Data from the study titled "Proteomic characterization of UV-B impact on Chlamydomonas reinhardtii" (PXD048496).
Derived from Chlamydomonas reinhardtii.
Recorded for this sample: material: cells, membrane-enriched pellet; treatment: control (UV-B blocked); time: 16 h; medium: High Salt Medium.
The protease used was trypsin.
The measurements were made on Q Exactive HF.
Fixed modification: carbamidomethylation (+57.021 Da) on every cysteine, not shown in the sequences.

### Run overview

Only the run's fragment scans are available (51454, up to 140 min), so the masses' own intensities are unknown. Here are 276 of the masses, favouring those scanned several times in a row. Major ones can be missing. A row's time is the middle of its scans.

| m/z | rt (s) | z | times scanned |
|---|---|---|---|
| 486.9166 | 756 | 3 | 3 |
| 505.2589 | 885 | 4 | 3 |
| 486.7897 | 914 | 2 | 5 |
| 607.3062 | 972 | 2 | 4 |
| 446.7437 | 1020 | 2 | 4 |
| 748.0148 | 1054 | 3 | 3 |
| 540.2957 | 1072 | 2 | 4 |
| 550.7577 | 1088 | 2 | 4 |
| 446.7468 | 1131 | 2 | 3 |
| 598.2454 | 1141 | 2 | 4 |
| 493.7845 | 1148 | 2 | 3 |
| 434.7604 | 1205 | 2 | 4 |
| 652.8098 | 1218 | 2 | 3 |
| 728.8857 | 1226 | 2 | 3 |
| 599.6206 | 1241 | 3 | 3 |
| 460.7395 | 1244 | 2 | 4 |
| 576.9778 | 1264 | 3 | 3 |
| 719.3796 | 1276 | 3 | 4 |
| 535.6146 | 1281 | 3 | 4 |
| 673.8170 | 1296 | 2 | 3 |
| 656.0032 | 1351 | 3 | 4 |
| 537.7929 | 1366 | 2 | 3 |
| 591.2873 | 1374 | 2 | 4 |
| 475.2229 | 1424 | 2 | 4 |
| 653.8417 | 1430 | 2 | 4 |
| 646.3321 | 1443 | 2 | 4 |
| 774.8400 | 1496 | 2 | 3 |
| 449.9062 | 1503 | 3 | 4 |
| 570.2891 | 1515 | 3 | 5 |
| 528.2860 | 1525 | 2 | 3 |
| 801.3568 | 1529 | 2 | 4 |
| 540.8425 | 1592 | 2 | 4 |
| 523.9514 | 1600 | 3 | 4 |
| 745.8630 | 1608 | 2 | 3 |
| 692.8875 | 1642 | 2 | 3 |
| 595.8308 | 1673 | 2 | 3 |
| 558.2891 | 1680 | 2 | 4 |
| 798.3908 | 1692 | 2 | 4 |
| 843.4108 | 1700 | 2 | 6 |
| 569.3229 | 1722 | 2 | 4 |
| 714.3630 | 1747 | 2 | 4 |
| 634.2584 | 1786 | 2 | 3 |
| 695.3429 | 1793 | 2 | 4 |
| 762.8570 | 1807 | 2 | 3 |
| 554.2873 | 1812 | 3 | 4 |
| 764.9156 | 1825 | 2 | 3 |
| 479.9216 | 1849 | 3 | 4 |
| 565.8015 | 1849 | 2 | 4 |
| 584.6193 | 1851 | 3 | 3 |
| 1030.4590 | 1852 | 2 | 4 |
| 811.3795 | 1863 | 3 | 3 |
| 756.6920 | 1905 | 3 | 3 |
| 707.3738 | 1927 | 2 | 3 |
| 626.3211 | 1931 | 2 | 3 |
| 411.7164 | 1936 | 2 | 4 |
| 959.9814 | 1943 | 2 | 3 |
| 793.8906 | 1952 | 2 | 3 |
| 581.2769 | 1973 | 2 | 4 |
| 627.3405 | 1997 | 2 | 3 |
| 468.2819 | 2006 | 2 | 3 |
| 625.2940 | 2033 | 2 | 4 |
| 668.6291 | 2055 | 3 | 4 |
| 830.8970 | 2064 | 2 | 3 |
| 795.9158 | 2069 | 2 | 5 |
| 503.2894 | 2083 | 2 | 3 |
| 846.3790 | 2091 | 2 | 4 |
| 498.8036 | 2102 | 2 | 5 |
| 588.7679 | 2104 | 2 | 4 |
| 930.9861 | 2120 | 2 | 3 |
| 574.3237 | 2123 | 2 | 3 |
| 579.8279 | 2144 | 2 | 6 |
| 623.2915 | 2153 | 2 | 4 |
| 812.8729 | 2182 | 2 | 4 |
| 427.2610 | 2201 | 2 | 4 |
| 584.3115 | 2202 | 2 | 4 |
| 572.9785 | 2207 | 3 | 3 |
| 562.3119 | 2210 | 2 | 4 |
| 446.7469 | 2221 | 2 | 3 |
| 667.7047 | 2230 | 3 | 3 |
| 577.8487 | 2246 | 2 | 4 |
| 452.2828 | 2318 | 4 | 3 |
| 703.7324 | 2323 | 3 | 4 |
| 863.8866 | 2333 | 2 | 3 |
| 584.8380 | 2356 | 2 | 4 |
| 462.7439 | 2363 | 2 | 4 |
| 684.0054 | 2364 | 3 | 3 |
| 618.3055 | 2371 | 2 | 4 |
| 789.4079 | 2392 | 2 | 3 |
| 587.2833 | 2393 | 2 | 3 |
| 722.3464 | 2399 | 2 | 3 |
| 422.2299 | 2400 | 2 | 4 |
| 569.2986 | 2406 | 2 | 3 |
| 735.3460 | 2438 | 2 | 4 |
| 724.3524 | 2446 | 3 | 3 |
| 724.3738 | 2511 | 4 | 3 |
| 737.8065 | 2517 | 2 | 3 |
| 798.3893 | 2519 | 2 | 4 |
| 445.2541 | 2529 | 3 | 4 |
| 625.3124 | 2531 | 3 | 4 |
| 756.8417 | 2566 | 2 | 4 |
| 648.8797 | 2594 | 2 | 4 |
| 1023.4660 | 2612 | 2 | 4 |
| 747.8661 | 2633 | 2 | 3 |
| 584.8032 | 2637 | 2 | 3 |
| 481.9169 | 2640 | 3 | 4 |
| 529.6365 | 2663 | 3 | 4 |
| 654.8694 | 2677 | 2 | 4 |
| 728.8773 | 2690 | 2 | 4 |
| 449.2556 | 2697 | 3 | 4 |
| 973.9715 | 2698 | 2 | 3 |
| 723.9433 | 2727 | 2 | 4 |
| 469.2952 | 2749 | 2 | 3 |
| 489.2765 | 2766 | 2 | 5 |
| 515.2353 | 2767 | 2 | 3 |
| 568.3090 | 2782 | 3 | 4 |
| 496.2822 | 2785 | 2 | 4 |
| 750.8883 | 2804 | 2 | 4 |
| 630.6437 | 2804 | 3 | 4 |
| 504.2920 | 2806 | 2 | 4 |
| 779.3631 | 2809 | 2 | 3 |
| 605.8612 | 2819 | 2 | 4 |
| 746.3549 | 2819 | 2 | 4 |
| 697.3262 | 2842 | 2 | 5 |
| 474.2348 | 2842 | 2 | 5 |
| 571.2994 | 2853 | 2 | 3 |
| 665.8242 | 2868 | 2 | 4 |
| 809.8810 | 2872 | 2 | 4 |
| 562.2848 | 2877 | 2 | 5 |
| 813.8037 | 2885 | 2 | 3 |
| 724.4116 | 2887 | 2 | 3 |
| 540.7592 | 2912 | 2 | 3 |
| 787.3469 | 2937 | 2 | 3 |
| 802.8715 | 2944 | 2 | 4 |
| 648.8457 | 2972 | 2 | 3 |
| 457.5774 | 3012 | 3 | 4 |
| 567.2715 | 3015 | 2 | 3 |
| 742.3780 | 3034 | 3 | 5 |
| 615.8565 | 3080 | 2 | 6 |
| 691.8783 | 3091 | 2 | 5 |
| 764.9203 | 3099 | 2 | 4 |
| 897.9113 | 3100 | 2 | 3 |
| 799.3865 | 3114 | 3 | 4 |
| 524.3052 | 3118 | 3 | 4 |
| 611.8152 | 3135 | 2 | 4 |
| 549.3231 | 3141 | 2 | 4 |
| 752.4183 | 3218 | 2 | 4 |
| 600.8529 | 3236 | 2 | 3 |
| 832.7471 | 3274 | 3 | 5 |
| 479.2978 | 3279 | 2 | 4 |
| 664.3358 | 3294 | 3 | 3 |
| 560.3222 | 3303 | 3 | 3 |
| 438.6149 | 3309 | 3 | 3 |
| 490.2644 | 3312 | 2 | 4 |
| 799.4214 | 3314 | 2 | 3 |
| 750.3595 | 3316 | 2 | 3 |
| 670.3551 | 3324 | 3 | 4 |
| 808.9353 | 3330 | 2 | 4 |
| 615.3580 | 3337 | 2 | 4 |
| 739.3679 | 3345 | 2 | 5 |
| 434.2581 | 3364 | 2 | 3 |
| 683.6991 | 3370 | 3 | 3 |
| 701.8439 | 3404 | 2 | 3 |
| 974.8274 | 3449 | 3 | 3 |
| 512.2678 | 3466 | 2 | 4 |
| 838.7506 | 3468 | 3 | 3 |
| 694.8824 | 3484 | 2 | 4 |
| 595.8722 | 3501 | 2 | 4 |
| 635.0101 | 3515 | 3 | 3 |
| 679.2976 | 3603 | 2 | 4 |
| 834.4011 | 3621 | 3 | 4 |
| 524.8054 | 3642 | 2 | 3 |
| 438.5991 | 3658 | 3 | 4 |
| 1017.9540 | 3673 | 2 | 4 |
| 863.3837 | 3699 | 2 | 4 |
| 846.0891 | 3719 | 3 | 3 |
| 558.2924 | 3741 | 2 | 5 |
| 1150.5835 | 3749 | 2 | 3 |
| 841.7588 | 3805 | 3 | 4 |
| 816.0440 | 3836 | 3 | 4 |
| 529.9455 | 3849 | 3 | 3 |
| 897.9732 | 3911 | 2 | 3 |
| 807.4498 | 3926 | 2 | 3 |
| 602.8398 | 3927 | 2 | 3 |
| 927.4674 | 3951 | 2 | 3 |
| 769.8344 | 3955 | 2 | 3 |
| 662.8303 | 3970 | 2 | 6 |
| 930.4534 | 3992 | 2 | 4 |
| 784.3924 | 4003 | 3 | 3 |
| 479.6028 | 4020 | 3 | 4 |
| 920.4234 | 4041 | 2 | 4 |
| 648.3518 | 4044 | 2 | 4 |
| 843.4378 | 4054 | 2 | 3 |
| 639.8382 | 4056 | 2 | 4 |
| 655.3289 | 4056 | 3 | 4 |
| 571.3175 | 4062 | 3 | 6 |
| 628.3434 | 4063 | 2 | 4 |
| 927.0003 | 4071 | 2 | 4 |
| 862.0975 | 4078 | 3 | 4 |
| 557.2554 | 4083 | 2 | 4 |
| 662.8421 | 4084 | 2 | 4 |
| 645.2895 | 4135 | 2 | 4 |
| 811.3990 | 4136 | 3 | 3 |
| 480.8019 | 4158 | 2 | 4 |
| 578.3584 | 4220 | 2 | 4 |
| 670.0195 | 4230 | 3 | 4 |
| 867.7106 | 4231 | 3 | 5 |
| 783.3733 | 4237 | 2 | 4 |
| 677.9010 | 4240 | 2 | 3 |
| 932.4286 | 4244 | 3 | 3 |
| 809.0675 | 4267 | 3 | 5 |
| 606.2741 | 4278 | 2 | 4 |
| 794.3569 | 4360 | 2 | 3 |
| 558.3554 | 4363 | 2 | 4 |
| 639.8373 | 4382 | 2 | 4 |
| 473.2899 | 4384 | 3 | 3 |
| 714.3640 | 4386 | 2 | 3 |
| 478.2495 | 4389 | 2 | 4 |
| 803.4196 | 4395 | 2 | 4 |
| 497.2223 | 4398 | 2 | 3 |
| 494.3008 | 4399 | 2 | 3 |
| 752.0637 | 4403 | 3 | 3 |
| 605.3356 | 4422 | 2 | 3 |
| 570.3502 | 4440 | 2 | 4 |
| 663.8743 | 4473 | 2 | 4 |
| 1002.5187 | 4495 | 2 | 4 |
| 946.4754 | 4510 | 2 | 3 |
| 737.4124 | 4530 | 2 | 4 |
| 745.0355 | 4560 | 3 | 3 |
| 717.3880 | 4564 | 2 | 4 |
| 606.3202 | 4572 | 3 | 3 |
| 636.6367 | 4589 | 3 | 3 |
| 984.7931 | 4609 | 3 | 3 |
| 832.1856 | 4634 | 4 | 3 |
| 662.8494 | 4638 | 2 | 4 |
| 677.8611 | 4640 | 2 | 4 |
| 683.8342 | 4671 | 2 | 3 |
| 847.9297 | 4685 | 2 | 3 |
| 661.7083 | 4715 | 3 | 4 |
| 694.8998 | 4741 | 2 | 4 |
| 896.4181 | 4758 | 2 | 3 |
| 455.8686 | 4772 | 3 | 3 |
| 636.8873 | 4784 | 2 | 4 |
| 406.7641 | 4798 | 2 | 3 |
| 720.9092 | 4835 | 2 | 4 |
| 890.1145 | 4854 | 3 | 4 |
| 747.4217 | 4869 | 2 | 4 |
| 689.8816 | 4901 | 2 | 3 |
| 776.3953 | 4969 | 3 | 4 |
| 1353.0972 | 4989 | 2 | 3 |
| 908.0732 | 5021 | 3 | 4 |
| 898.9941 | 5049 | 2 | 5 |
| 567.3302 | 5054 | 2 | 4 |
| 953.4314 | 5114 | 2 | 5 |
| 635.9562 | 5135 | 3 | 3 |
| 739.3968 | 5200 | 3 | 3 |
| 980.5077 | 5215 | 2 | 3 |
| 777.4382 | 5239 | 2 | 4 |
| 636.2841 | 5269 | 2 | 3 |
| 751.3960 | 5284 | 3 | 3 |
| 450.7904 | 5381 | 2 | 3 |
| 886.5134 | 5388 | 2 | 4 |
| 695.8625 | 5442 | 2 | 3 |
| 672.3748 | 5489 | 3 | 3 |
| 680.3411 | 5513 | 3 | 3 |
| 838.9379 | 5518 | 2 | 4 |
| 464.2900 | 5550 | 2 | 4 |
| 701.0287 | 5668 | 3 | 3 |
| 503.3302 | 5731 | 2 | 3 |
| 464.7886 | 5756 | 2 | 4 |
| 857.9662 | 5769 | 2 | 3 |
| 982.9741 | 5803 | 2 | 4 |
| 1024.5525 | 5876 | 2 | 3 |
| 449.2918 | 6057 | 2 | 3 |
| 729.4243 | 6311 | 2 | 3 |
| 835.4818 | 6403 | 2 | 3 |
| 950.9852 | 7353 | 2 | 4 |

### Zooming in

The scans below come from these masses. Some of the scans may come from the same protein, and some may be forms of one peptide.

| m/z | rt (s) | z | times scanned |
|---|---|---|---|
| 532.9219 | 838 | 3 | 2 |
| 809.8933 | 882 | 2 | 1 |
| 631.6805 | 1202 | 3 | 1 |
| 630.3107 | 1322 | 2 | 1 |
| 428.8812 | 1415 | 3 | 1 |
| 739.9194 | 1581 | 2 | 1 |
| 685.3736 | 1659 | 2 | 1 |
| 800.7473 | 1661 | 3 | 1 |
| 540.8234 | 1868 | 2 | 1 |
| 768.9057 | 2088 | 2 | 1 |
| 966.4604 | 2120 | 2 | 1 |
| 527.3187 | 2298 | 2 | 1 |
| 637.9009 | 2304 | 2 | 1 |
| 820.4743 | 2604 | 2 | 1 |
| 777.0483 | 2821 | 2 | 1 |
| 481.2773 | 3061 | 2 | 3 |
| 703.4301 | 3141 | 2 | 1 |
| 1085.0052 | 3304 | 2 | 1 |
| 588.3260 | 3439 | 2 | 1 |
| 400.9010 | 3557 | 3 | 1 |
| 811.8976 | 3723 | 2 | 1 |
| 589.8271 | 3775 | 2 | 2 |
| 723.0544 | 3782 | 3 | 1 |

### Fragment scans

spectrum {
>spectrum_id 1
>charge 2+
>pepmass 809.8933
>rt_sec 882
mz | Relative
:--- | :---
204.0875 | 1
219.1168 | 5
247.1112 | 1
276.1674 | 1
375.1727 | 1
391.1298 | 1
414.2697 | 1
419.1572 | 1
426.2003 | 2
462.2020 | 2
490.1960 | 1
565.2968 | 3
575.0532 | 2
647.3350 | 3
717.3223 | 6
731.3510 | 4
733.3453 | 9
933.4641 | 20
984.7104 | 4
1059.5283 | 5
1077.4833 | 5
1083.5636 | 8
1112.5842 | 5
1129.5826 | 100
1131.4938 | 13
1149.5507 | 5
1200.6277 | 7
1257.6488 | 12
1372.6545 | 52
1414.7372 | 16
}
Match: M(+15.99)VN(+0.98)GAPVTVQAEETR [99%]
Source protein: Calcium/calmodulin-dependent protein kinase II association-domain domain-containing protein (CHLRE_07g327350v5, A0A2K3DJN8)
Fragment ions: 1129.5826 = y10+; 1372.6545 = y13+; 933.4641 = y8+; 1257.6488 = y12+; 733.3453 = y6+; 1200.6277 = y11+; 219.1168 = a2+; 565.2968 = y10++; 426.2003 = b5-CH4SO+; 462.2020 = a5+; 490.1960 = b5+; 419.1572 = b4+; 247.1112 = b2+; 276.1674 = y2+

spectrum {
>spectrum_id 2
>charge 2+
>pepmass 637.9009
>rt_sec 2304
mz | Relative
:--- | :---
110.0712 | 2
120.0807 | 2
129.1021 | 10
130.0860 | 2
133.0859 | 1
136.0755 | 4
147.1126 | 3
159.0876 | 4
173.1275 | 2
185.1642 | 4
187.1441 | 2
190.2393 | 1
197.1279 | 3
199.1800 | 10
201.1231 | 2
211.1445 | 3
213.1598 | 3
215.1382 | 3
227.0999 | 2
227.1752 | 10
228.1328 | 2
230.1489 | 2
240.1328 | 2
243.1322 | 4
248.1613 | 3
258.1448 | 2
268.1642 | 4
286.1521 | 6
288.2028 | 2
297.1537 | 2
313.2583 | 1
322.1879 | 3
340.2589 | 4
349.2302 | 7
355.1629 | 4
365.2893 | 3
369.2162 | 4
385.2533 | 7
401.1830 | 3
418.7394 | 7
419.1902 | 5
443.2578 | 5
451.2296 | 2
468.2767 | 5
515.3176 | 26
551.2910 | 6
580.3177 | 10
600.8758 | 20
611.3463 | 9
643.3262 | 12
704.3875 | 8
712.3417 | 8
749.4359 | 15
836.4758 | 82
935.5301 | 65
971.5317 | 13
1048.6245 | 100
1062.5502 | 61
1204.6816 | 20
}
Match: LIIVSNHLPLR [99%]
Source protein: Uncharacterized protein (CHLRE_06g278221v5, A0A2K3DP79)
Fragment ions: 1048.6245 = y9+; 836.4758 = y7+; 935.5301 = y8+; 749.4359 = y6+; 199.1800 = a2+; 227.1752 = b2+; 418.7394 = y7++; 385.2533 = y3+; 468.2767 = y8++; 340.2589 = b3+; 185.1642 = int. IV-CO; 211.1445 = int. LP; 213.1598 = int. IV; 288.2028 = y2+; 110.0712 = imm. H

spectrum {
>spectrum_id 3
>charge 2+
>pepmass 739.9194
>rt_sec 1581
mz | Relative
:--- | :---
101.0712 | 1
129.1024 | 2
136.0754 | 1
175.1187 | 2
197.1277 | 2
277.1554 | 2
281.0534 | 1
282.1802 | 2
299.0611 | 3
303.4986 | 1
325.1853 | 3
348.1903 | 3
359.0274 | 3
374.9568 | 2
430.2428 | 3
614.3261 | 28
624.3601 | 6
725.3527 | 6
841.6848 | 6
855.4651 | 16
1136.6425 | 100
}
Match: LTQPALLQPSPGTR [90%]
Source protein: Uncharacterized protein (CHLRE_06g278167v5, A0A2K3DP09)
Fragment ions: 1136.6425 = y11+; 614.3261 = y6+; 855.4651 = y8+; 725.3527 = y7-NH3+; 430.2428 = y4+; 325.1853 = b3-H2O+; 282.1802 = int. PAL; 175.1187 = y1+; 197.1277 = b2-H2O+; 101.0712 = imm. Q

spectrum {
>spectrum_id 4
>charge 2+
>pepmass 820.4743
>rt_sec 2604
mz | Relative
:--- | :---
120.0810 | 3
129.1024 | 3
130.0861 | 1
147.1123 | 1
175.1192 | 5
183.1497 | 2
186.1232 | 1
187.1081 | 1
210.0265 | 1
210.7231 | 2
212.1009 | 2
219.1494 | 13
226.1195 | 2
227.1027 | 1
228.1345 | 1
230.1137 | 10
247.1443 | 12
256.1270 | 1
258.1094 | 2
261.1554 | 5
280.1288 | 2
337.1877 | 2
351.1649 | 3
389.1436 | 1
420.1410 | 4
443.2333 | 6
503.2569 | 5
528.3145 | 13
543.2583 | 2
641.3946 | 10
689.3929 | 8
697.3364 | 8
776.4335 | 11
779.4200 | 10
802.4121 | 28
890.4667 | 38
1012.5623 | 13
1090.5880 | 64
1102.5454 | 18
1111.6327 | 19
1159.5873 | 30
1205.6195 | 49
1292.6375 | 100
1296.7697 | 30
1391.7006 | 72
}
Match: TQIGKVEEILGPINK selected as M+1 [98%]
Source protein: H/ACA ribonucleoprotein complex subunit (CHLRE_13g567850v5, A0A2K3CZF8)
Fragment ions: 1296.7697 = y12+; 1111.6327 = b10+; 528.3145 = b5+; 1012.5623 = y9+; 230.1137 = b2+; 641.3946 = y6+; 443.2333 = b8++; 261.1554 = y2+; 129.1024 = y1-H2O+; 212.1009 = b2-H2O+; 147.1123 = y1+; 130.0861 = y1-NH3+

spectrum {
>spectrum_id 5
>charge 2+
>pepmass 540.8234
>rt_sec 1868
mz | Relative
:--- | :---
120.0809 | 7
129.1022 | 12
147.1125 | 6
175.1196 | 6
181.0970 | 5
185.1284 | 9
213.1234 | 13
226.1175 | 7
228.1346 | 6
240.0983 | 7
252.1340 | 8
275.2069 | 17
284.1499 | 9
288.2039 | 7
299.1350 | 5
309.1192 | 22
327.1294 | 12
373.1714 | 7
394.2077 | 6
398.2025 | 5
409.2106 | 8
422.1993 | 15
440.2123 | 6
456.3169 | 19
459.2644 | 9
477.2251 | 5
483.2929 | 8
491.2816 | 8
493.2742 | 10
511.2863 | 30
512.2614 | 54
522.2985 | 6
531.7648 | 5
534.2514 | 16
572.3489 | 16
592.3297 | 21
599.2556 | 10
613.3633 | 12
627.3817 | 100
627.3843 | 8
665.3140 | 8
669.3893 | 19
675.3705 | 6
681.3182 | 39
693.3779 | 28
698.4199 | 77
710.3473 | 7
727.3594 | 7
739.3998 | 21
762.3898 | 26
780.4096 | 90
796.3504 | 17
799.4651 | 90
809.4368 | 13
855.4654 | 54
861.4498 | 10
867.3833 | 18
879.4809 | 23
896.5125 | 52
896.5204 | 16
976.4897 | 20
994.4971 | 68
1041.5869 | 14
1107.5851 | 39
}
Match: LAPTAPLEIR [99%]
Source protein: SnoaL-like domain-containing protein (CHLRE_03g143947v5, A8J384)
Fragment ions: 627.3817 = y5+; 799.4651 = y7+; 698.4199 = y6+; 896.5204 = y8+; 185.1284 = b2+; 288.2039 = y2+; 175.1196 = y1+

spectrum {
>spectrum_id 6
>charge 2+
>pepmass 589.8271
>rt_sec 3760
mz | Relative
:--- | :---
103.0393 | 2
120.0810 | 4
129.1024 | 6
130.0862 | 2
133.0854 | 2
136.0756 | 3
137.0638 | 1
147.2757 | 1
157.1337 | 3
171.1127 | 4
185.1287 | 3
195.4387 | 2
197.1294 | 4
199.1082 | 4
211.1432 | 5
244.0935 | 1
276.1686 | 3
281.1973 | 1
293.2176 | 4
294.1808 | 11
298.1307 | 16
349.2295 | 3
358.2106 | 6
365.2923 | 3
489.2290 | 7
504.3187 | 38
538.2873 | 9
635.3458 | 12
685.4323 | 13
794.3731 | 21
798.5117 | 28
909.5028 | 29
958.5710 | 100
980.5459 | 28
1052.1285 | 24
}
Match: TPAEYLPLFK [90%]
Source protein: Translation initiation factor eIF2B subunit epsilon (CHLRE_12g502200v5, A0A2K3D371)
Fragment ions: 504.3187 = y4+; 909.5028 = y7+; 980.5459 = y8+; 294.1808 = y2+; 129.1024 = y1-H2O+; 358.2106 = int. PLF; 171.1127 = a2+; 199.1082 = b2+; 120.0810 = imm. F; 276.1686 = y2-H2O+; 136.0756 = imm. Y; 130.0862 = y1-NH3+

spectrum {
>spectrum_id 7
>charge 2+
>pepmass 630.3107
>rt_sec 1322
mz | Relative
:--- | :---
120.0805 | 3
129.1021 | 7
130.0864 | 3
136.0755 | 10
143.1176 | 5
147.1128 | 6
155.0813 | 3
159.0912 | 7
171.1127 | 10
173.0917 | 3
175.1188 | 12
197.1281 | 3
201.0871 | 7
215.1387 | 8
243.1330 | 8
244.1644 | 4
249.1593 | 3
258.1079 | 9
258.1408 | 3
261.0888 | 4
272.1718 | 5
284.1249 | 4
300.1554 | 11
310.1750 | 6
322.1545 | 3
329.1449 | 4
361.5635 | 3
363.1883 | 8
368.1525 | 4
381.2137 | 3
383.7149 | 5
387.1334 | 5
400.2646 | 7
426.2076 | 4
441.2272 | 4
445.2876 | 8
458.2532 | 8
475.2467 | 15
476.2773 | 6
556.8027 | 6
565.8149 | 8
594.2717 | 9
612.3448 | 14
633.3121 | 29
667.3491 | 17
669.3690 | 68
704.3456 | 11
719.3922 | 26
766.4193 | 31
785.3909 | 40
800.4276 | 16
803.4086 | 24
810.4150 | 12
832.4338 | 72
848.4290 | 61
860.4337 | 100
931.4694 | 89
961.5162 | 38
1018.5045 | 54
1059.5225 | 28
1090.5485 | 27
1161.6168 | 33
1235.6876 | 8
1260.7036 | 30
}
Match: AEGAAGGLSAGWGR [99%]
Source protein: Uncharacterized protein (CHLRE_17g722750v5, A8J6H7)
Fragment ions: 860.4337 = y9+; 931.4694 = y10+; 785.3909 = b10+; 633.3121 = y6+; 1059.5225 = y12+; 803.4086 = y8+; 475.2467 = y4+; 175.1188 = y1+; 258.1079 = b3+; 159.0912 = imm. W; 201.0871 = b2+; 329.1449 = b4+; 173.0917 = a2+

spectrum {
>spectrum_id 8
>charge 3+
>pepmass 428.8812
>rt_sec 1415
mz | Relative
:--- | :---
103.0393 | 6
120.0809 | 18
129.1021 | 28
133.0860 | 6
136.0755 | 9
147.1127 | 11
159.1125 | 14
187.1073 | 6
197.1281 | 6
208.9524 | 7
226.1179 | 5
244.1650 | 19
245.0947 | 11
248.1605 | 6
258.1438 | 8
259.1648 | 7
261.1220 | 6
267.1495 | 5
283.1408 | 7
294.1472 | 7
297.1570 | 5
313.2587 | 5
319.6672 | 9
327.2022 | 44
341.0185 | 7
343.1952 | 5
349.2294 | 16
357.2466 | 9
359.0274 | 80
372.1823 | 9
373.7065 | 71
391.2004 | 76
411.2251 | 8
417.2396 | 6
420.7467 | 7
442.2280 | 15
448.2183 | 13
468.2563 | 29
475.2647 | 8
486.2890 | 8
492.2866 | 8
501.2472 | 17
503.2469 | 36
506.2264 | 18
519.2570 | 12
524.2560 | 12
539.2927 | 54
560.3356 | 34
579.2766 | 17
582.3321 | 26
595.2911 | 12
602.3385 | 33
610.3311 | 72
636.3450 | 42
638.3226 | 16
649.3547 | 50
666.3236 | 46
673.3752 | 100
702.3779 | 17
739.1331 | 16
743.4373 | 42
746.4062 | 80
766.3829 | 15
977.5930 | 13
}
Match: AGDKFFIDPM(+15.99)K [99%]
Source protein: H/ACA ribonucleoprotein complex subunit (CHLRE_13g567850v5, A0A2K3CZF8)
Fragment ions: 391.2004 = y3+; 666.3236 = b6+; 327.2022 = y3-CH4SO+; 129.1021 = y1-H2O+; 506.2264 = y4+; 120.0809 = imm. F; 501.2472 = b5-H2O+; 702.3779 = y6-CH4SO+; 766.3829 = y6+; 442.2280 = y4-CH4SO+; 448.2183 = y7-H2O++; 519.2570 = b5+; 147.1127 = y1+; 372.1823 = b4+; 294.1472 = y2+

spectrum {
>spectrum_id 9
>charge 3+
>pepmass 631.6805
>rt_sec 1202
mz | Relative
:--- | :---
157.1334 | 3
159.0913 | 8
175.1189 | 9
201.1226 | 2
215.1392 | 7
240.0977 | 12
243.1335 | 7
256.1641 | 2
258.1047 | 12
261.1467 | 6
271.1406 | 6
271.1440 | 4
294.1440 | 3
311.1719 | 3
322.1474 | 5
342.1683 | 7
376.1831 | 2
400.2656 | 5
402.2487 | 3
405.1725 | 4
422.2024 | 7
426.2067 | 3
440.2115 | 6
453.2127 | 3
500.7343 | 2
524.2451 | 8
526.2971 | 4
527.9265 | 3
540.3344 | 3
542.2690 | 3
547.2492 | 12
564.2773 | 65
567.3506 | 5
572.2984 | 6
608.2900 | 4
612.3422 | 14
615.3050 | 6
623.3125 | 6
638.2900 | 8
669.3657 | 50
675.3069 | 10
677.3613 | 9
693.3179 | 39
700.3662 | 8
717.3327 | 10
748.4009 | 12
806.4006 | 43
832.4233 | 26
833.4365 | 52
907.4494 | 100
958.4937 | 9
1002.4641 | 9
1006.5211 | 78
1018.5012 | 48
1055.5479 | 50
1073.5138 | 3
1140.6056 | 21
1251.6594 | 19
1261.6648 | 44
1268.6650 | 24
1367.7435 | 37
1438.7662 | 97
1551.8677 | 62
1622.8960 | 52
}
Match: AAQALAVGRPLQGEEAGVR [98%]
Source protein: Translation initiation factor eIF2B subunit epsilon (CHLRE_12g502200v5, A0A2K3D371)
Fragment ions: 1438.7662 = y14+; 1551.8677 = y15+; 1622.8960 = y16+; 1055.5479 = y10+; 1367.7435 = y13+; 1268.6650 = y12+; 1251.6594 = y12-NH3+; 175.1189 = y1+; 958.4937 = y9+; 271.1406 = b3+; 526.2971 = b6+; 402.2487 = y4+; 256.1641 = int. ALA

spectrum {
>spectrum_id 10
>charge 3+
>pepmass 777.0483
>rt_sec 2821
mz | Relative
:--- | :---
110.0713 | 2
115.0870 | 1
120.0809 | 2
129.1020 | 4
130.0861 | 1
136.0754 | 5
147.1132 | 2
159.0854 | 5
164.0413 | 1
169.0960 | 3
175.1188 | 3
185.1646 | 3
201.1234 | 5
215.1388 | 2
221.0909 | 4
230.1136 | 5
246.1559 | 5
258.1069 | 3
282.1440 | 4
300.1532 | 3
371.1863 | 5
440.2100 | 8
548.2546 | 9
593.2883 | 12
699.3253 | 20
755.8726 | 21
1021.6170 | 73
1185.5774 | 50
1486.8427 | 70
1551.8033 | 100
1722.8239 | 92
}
Match: YGVSSLPDLPDPNKEAEEAAAR [90%]
Source protein: RRM domain-containing protein (CHLRE_16g672150v5, A0A2K3CVN9)
Fragment ions: 1722.8239 = y16+; 1185.5774 = y11+; 755.8726 = y14++; 699.3253 = y13++; 593.2883 = y11++; 136.0754 = imm. Y; 246.1559 = y2+; 201.1234 = int. SL; 221.0909 = b2+; 175.1188 = y1+

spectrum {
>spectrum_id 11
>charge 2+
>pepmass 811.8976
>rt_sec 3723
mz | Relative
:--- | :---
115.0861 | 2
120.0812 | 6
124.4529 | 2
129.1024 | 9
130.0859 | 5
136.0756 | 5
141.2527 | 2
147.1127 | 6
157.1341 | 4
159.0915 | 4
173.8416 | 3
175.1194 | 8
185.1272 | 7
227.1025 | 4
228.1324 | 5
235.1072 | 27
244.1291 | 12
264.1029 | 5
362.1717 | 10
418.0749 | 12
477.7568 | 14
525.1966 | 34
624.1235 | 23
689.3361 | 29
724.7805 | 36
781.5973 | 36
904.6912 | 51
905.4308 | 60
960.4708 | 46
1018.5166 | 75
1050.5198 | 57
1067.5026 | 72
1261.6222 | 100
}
Match: DFVSGVLSEEELGNK [90%]
Source protein: Translation initiation factor eIF2B subunit epsilon (CHLRE_12g502200v5, A0A2K3D371)
Fragment ions: 1261.6222 = y12+; 1018.5166 = y9+; 905.4308 = y8+; 689.3361 = y6+; 235.1072 = a2+; 244.1291 = y2-NH3+; 362.1717 = b3+; 129.1024 = y1-H2O+; 147.1127 = y1+; 120.0812 = imm. F; 130.0859 = y1-NH3+

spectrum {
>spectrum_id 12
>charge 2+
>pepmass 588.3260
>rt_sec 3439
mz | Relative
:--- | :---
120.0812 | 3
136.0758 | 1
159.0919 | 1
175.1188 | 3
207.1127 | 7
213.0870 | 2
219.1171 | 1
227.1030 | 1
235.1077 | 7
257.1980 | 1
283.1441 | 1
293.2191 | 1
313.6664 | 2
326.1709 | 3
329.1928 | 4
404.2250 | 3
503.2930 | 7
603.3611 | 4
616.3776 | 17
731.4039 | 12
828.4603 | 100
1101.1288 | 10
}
Match: SFIPDLVAASR [99%]
Source protein: Uncharacterized protein (CHLRE_03g146487v5, A8J2W2)
Fragment ions: 828.4603 = y8+; 616.3776 = y6+; 731.4039 = y7+; 235.1077 = b2+; 503.2930 = y5+; 207.1127 = a2+; 404.2250 = y4+; 326.1709 = int. IPD; 175.1188 = y1+; 120.0812 = imm. F; 213.0870 = int. PD

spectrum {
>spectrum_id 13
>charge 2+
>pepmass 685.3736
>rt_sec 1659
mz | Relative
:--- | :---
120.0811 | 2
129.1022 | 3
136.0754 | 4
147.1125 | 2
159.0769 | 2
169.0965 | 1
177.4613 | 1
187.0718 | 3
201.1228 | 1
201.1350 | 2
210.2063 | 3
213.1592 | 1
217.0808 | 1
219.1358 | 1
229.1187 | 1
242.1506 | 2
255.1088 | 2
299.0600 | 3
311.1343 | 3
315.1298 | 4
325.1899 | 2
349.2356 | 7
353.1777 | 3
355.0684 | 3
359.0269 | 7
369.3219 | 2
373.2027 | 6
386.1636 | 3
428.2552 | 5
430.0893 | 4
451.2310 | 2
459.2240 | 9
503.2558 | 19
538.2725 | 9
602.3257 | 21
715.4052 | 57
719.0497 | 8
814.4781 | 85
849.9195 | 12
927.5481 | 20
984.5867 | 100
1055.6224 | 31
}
Match: GEQAGLVLVGSPSR [99%]
Source protein: Uncharacterized protein (CHLRE_12g558600v5, A0A2K3D5P3)
Fragment ions: 984.5867 = y10+; 814.4781 = y8+; 715.4052 = y7+; 1055.6224 = y11+; 602.3257 = y6+; 927.5481 = y9+; 503.2558 = y5+; 315.1298 = b3+; 386.1636 = b4+; 187.0718 = b2+; 242.1506 = int. AGL; 159.0769 = a2+; 213.1592 = int. LV

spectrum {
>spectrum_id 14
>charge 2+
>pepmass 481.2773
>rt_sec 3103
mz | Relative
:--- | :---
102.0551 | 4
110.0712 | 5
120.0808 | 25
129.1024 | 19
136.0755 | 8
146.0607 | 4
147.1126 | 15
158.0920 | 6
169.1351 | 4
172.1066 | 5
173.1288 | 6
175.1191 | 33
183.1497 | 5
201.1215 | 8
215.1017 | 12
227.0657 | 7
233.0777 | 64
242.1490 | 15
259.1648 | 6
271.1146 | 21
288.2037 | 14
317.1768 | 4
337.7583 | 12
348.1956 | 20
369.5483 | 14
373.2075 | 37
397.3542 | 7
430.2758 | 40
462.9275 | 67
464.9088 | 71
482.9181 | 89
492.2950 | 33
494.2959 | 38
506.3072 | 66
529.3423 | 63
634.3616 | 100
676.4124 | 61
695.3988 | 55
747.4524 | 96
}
Match: DVLQFAIR [99%]
Source protein: tRNA/rRNA methyltransferase SpoU type domain-containing protein (CHLRE_07g352300v5, A0A2K3DLD9)
Fragment ions: 634.3616 = y5+; 747.4524 = y6+; 506.3072 = y4+; 175.1191 = y1+; 120.0808 = imm. F; 288.2037 = y2+; 215.1017 = b2+; 158.0920 = y1-NH3+

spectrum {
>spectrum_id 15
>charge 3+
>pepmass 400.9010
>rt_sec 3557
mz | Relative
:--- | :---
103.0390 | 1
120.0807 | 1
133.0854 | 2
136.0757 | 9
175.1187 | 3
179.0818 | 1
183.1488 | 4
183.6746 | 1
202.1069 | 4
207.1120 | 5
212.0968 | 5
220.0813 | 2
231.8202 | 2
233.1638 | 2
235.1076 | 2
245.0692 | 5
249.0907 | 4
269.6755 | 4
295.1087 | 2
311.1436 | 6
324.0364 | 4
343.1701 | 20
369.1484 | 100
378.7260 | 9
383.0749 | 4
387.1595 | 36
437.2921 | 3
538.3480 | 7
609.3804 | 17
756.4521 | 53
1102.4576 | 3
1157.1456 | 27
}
Match: YAPLFAHLLR [99%]
Source protein: Translation initiation factor eIF2B subunit epsilon (CHLRE_12g502200v5, A0A2K3D371)
Fragment ions: 756.4521 = y6+; 609.3804 = y5+; 136.0757 = imm. Y; 378.7260 = y6++; 538.3480 = y4+; 207.1120 = a2+; 269.6755 = y4++; 175.1187 = y1+; 235.1076 = b2+; 120.0807 = imm. F

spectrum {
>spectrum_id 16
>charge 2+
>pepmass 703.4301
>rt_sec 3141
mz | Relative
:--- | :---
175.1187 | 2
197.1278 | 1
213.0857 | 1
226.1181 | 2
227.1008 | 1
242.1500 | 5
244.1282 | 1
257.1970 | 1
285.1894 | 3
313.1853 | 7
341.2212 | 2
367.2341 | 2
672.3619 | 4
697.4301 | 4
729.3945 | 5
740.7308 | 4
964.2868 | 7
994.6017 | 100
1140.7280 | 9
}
Match: AVAAVPTVALAPGLR [90%]
Source protein: NADP-dependent oxidoreductase domain-containing protein (CHLRE_02g095127v5, A0A2K3E1T8)
Fragment ions: 994.6017 = y10+; 313.1853 = b4+; 242.1500 = b3+; 697.4301 = y7+; 285.1894 = a4+; 175.1187 = y1+; 226.1181 = int. APG; 197.1278 = int. VP

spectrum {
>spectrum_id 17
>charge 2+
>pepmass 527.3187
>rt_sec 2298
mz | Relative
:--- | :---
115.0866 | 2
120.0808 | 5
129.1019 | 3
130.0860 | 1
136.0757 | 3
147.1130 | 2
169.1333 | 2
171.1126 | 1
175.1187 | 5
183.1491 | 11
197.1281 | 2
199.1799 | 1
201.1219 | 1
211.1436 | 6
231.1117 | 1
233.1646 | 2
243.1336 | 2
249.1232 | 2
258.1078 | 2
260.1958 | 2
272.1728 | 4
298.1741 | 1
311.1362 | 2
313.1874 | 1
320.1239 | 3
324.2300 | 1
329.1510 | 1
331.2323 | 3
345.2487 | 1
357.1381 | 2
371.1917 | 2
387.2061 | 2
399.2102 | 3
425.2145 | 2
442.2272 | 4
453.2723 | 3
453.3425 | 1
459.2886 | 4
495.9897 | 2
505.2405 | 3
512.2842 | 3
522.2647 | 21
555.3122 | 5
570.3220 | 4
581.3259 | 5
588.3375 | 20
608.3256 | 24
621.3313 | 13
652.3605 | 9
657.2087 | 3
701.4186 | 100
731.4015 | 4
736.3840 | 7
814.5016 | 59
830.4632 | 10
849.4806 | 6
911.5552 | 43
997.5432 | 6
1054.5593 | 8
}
Match: AAPLLEQALK [99%]
Source protein: Uncharacterized protein (CHLRE_12g558600v5, A0A2K3D5P3)
Fragment ions: 701.4186 = y6+; 814.5016 = y7+; 911.5552 = y8+; 588.3375 = y5+; 183.1491 = int. PL-CO; 211.1436 = int. PL; 581.3259 = int. PLLEQ; 459.2886 = y4+; 442.2272 = int. LEQA; 570.3220 = y5-H2O+; 453.2723 = int. PLLE; 331.2323 = y3+; 129.1019 = y1-H2O+; 147.1130 = y1+; 371.1917 = int. LEQ; 260.1958 = y2+; 243.1336 = int. LE; 115.0866 = a2+; 258.1078 = int. EQ; 130.0860 = y1-NH3+; 324.2300 = int. PLL; 313.1874 = int. QAL

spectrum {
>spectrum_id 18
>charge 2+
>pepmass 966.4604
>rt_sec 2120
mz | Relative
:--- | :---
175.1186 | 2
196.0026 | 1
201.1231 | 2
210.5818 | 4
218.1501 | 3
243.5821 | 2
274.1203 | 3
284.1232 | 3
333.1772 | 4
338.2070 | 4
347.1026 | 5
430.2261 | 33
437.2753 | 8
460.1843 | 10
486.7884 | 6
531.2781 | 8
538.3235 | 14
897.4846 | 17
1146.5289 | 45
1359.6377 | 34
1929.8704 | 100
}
Match: LCADIAAAGDGDDASAAIVR [90%]
Source protein: Uncharacterized protein (CHLRE_12g558600v5, A0A2K3D5P3)
Fragment ions: 1146.5289 = y12+; 1359.6377 = y15+; 460.1843 = b4+; 347.1026 = int. CAD; 274.1203 = b2+; 175.1186 = y1+

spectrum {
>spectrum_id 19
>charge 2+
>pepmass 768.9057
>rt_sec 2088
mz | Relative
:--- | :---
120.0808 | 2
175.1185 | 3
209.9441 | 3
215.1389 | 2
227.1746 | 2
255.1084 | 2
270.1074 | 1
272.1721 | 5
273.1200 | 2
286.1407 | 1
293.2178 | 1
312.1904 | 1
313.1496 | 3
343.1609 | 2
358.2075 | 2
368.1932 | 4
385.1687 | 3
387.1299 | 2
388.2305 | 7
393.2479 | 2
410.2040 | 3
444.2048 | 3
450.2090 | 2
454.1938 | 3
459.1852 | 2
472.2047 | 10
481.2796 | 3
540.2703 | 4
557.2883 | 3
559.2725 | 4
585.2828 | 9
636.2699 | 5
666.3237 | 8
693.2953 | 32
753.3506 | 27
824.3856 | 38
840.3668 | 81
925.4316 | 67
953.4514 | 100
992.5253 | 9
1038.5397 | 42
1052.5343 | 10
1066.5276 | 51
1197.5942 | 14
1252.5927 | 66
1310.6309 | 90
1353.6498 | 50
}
Match: LLGGGTLTASYDAAAR [99%]
Source protein: Uncharacterized protein (CHLRE_17g722750v5, A8J6H7)
Fragment ions: 1310.6309 = y14+; 925.4316 = y9+; 824.3856 = y8+; 753.3506 = y7+; 666.3237 = y6+; 388.2305 = y4+; 175.1185 = y1+; 481.2796 = b6-H2O+; 273.1200 = int. GGGT; 227.1746 = b2+

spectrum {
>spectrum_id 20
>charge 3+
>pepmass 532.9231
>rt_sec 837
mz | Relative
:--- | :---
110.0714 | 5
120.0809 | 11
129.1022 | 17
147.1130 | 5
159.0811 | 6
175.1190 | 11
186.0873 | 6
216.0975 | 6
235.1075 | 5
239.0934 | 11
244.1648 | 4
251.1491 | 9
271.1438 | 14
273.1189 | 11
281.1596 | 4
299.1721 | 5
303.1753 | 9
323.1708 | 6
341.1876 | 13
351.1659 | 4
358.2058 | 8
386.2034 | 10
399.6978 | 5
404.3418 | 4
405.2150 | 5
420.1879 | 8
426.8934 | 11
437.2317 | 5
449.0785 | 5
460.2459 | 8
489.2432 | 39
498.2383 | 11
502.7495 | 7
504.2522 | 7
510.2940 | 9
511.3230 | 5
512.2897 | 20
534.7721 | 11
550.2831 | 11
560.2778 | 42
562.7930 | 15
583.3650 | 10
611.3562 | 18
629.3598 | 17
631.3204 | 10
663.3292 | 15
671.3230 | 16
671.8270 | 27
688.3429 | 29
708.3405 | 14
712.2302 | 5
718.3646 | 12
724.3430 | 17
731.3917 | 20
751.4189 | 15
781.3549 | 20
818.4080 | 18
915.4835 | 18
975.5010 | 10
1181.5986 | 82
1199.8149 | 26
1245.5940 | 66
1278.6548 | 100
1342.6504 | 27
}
Match: LHWDTAGQQAGEAGR [99%]
Source protein: SnoaL-like domain-containing protein (CHLRE_03g143947v5, A8J384)
Fragment ions: 560.2778 = y6+; 489.2432 = y5+; 688.3429 = y7+; 781.3549 = b7+; 724.3430 = b6+; 671.3230 = y7-NH3+; 175.1190 = y1+; 303.1753 = y3+; 251.1491 = b2+; 399.6978 = y8-H2O++; 437.2317 = b3+; 110.0714 = imm. H

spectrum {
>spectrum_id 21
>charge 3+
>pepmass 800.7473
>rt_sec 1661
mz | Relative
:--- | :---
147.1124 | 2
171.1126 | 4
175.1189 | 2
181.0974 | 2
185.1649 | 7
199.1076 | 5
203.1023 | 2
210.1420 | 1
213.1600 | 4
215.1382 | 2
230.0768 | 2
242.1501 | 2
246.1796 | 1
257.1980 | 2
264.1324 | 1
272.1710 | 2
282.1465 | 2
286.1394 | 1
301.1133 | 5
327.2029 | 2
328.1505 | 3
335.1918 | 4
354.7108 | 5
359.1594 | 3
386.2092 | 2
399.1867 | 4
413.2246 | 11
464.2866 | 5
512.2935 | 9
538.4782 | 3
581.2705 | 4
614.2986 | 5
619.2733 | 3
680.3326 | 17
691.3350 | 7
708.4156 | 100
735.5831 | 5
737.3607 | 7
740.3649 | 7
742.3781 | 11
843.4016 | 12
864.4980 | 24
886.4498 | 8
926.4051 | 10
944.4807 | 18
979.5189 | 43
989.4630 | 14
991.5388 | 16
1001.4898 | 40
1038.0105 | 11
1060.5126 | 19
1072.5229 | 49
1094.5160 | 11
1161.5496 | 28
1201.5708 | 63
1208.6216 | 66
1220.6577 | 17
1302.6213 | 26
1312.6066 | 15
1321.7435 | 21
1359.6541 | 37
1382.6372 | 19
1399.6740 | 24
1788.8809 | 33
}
Match: VLNDAVSEGGHLTQDGVPVVTHR [99%]
Source protein: Uncharacterized protein (CHLRE_12g558600v5, A0A2K3D5P3)
Fragment ions: 708.4156 = y6+; 1208.6216 = y11+; 979.5189 = y9+; 1788.8809 = y17+; 864.4980 = y8+; 944.4807 = y18++; 413.2246 = y3+; 512.2935 = y4+; 185.1649 = a2+; 354.7108 = y6++; 301.1133 = int. NDA; 213.1600 = b2+; 175.1189 = y1+; 327.2029 = b3+; 286.1394 = int. DAV
Probably mixed in: TTPTEAGTTYDFAVK/2 at m/z 801.39, with 147.1124 = y1+; 203.1023 = b2+; 246.1796 = y2+; 464.2866 = y4+; 742.3781 = y6+; 1001.4898 = y9+; 1072.5229 = y10+; 1201.5708 = y11+; 1302.6213 = y12+; 1399.6740 = y13+

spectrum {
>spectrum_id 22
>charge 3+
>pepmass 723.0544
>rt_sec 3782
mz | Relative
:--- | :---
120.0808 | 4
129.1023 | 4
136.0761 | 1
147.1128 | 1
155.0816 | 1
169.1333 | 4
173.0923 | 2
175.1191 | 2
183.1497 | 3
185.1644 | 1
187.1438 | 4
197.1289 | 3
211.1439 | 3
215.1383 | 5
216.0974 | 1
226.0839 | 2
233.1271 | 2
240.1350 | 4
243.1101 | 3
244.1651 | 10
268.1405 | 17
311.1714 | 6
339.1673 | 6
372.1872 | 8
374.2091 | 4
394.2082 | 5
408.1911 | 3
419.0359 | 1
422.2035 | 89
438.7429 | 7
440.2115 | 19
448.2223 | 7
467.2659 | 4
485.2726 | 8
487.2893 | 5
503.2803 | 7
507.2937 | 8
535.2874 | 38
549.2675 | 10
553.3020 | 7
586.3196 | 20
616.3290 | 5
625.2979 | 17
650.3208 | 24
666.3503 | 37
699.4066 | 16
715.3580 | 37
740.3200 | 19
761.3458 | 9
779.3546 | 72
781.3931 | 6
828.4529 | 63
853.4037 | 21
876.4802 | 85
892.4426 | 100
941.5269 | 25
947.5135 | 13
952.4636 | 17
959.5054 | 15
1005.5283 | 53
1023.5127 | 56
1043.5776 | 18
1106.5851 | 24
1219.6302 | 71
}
Match: LTNEKIPYFNAPIYLENK [99%]
Source protein: H/ACA ribonucleoprotein complex subunit (CHLRE_13g567850v5, A0A2K3CZF8)
Fragment ions: 876.4802 = y7+; 666.3503 = y5+; 1106.5851 = b9+; 586.3196 = b5+; 440.2115 = b4-H2O+; 699.4066 = b6+; 959.5054 = b8+; 947.5135 = y8+; 485.2726 = y4-H2O+; 372.1872 = y3-H2O+; 503.2803 = y4+; 438.7429 = y7++; 311.1714 = b3-H2O+; 616.3290 = int. PIYLE; 215.1383 = b2+; 487.2893 = int. PIYL; 120.0808 = imm. F; 187.1438 = a2+; 374.2091 = int. IPY; 129.1023 = y1-H2O+; 408.1911 = int. PYF; 197.1289 = b2-H2O+; 136.0761 = imm. Y; 147.1128 = y1+

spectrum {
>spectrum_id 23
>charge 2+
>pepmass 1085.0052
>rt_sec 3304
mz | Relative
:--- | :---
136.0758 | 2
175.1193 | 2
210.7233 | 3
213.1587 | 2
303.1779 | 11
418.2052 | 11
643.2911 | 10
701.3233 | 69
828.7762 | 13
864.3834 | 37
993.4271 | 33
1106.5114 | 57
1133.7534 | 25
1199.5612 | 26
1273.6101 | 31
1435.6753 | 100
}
Match: VLYNDETDLLEYPADDGAR [99%]
Source protein: Uncharacterized protein (CHLRE_17g722750v5, A8J6H7)
Fragment ions: 1435.6753 = y13+; 701.3233 = y7+; 1106.5114 = y10+; 864.3834 = y8+; 993.4271 = y9+; 418.2052 = y4+; 303.1779 = y3+; 136.0758 = imm. Y; 213.1587 = b2+; 175.1193 = y1+

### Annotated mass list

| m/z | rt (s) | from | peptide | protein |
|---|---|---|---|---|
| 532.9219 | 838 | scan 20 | LHWDTAGQQAGEAGR | SnoaL-like domain-containing protein (A8J384) |
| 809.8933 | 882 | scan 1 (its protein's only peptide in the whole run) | M(+15.99)VN(+0.98)GAPVTVQAEETR | Calcium/calmodulin-dependent protein kinase II association-domain domain-containing protein (A0A2K3DJN8) (rests on one peptide) |
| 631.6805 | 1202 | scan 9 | AAQALAVGRPLQGEEAGVR | Translation initiation factor eIF2B subunit epsilon (A0A2K3D371) |
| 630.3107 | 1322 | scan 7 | AEGAAGGLSAGWGR | Uncharacterized protein (A8J6H7) |
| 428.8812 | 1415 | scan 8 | AGDKFFIDPM(+15.99)K | H/ACA ribonucleoprotein complex subunit (A0A2K3CZF8) |
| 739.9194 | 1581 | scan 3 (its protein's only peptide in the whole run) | LTQPALLQPSPGTR | Uncharacterized protein (A0A2K3DP09) (rests on one peptide) |
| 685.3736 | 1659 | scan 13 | GEQAGLVLVGSPSR | Uncharacterized protein (A0A2K3D5P3) |
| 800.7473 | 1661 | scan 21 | VLNDAVSEGGHLTQDGVPVVTHR | Uncharacterized protein (A0A2K3D5P3) |
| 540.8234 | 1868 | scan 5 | LAPTAPLEIR | SnoaL-like domain-containing protein (A8J384) |
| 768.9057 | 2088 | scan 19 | LLGGGTLTASYDAAAR | Uncharacterized protein (A8J6H7) |
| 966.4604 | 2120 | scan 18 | LCADIAAAGDGDDASAAIVR | Uncharacterized protein (A0A2K3D5P3) |
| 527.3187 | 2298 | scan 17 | AAPLLEQALK | Uncharacterized protein (A0A2K3D5P3) |
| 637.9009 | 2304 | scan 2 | LIIVSNHLPLR | Uncharacterized protein (A0A2K3DP79) |
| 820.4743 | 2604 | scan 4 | TQIGKVEEILGPINK selected as M+1 | H/ACA ribonucleoprotein complex subunit (A0A2K3CZF8) |
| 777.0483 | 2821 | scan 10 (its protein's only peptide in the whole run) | YGVSSLPDLPDPNKEAEEAAAR | RRM domain-containing protein (A0A2K3CVN9) (rests on one peptide) |
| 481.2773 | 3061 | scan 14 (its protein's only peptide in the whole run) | DVLQFAIR | tRNA/rRNA methyltransferase SpoU type domain-containing protein (A0A2K3DLD9) (rests on one peptide) |
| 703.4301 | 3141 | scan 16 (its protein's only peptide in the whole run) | AVAAVPTVALAPGLR | NADP-dependent oxidoreductase domain-containing protein (A0A2K3E1T8) (rests on one peptide) |
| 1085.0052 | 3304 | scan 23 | VLYNDETDLLEYPADDGAR | Uncharacterized protein (A8J6H7) |
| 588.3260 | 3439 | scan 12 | SFIPDLVAASR | Uncharacterized protein (A8J2W2) |
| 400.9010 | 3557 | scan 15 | YAPLFAHLLR | Translation initiation factor eIF2B subunit epsilon (A0A2K3D371) |
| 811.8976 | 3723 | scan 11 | DFVSGVLSEEELGNK | Translation initiation factor eIF2B subunit epsilon (A0A2K3D371) |
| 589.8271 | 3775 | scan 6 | TPAEYLPLFK | Translation initiation factor eIF2B subunit epsilon (A0A2K3D371) |
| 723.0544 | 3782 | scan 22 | LTNEKIPYFNAPIYLENK | H/ACA ribonucleoprotein complex subunit (A0A2K3CZF8) |

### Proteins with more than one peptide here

- Scans 4, 8 and 22: 3 peptides of H/ACA ribonucleoprotein complex subunit (CHLRE_13g567850v5, A0A2K3CZF8). These scans cover residues 71-103 and 121-131 of its 220 residues.
- Scans 5 and 20: 2 peptides of SnoaL-like domain-containing protein (CHLRE_03g143947v5, A8J384). These scans cover residues 252-261 and 265-279 of its 308 residues.
- Scans 6, 9, 11 and 15: 4 peptides of Translation initiation factor eIF2B subunit epsilon (CHLRE_12g502200v5, A0A2K3D371). These scans cover residues 250-264, 513-531, 684-693 and 759-768 of its 828 residues.
- Scans 7, 19 and 23: 3 peptides of Uncharacterized protein (CHLRE_17g722750v5, A8J6H7). These scans cover residues 179-197, 301-316 and 336-349 of its 363 residues.
- Scans 13, 17, 18 and 21: 4 peptides of Uncharacterized protein (CHLRE_12g558600v5, A0A2K3D5P3). These scans cover residues 224-233, 361-374, 382-404 and 428-447 of its 480 residues.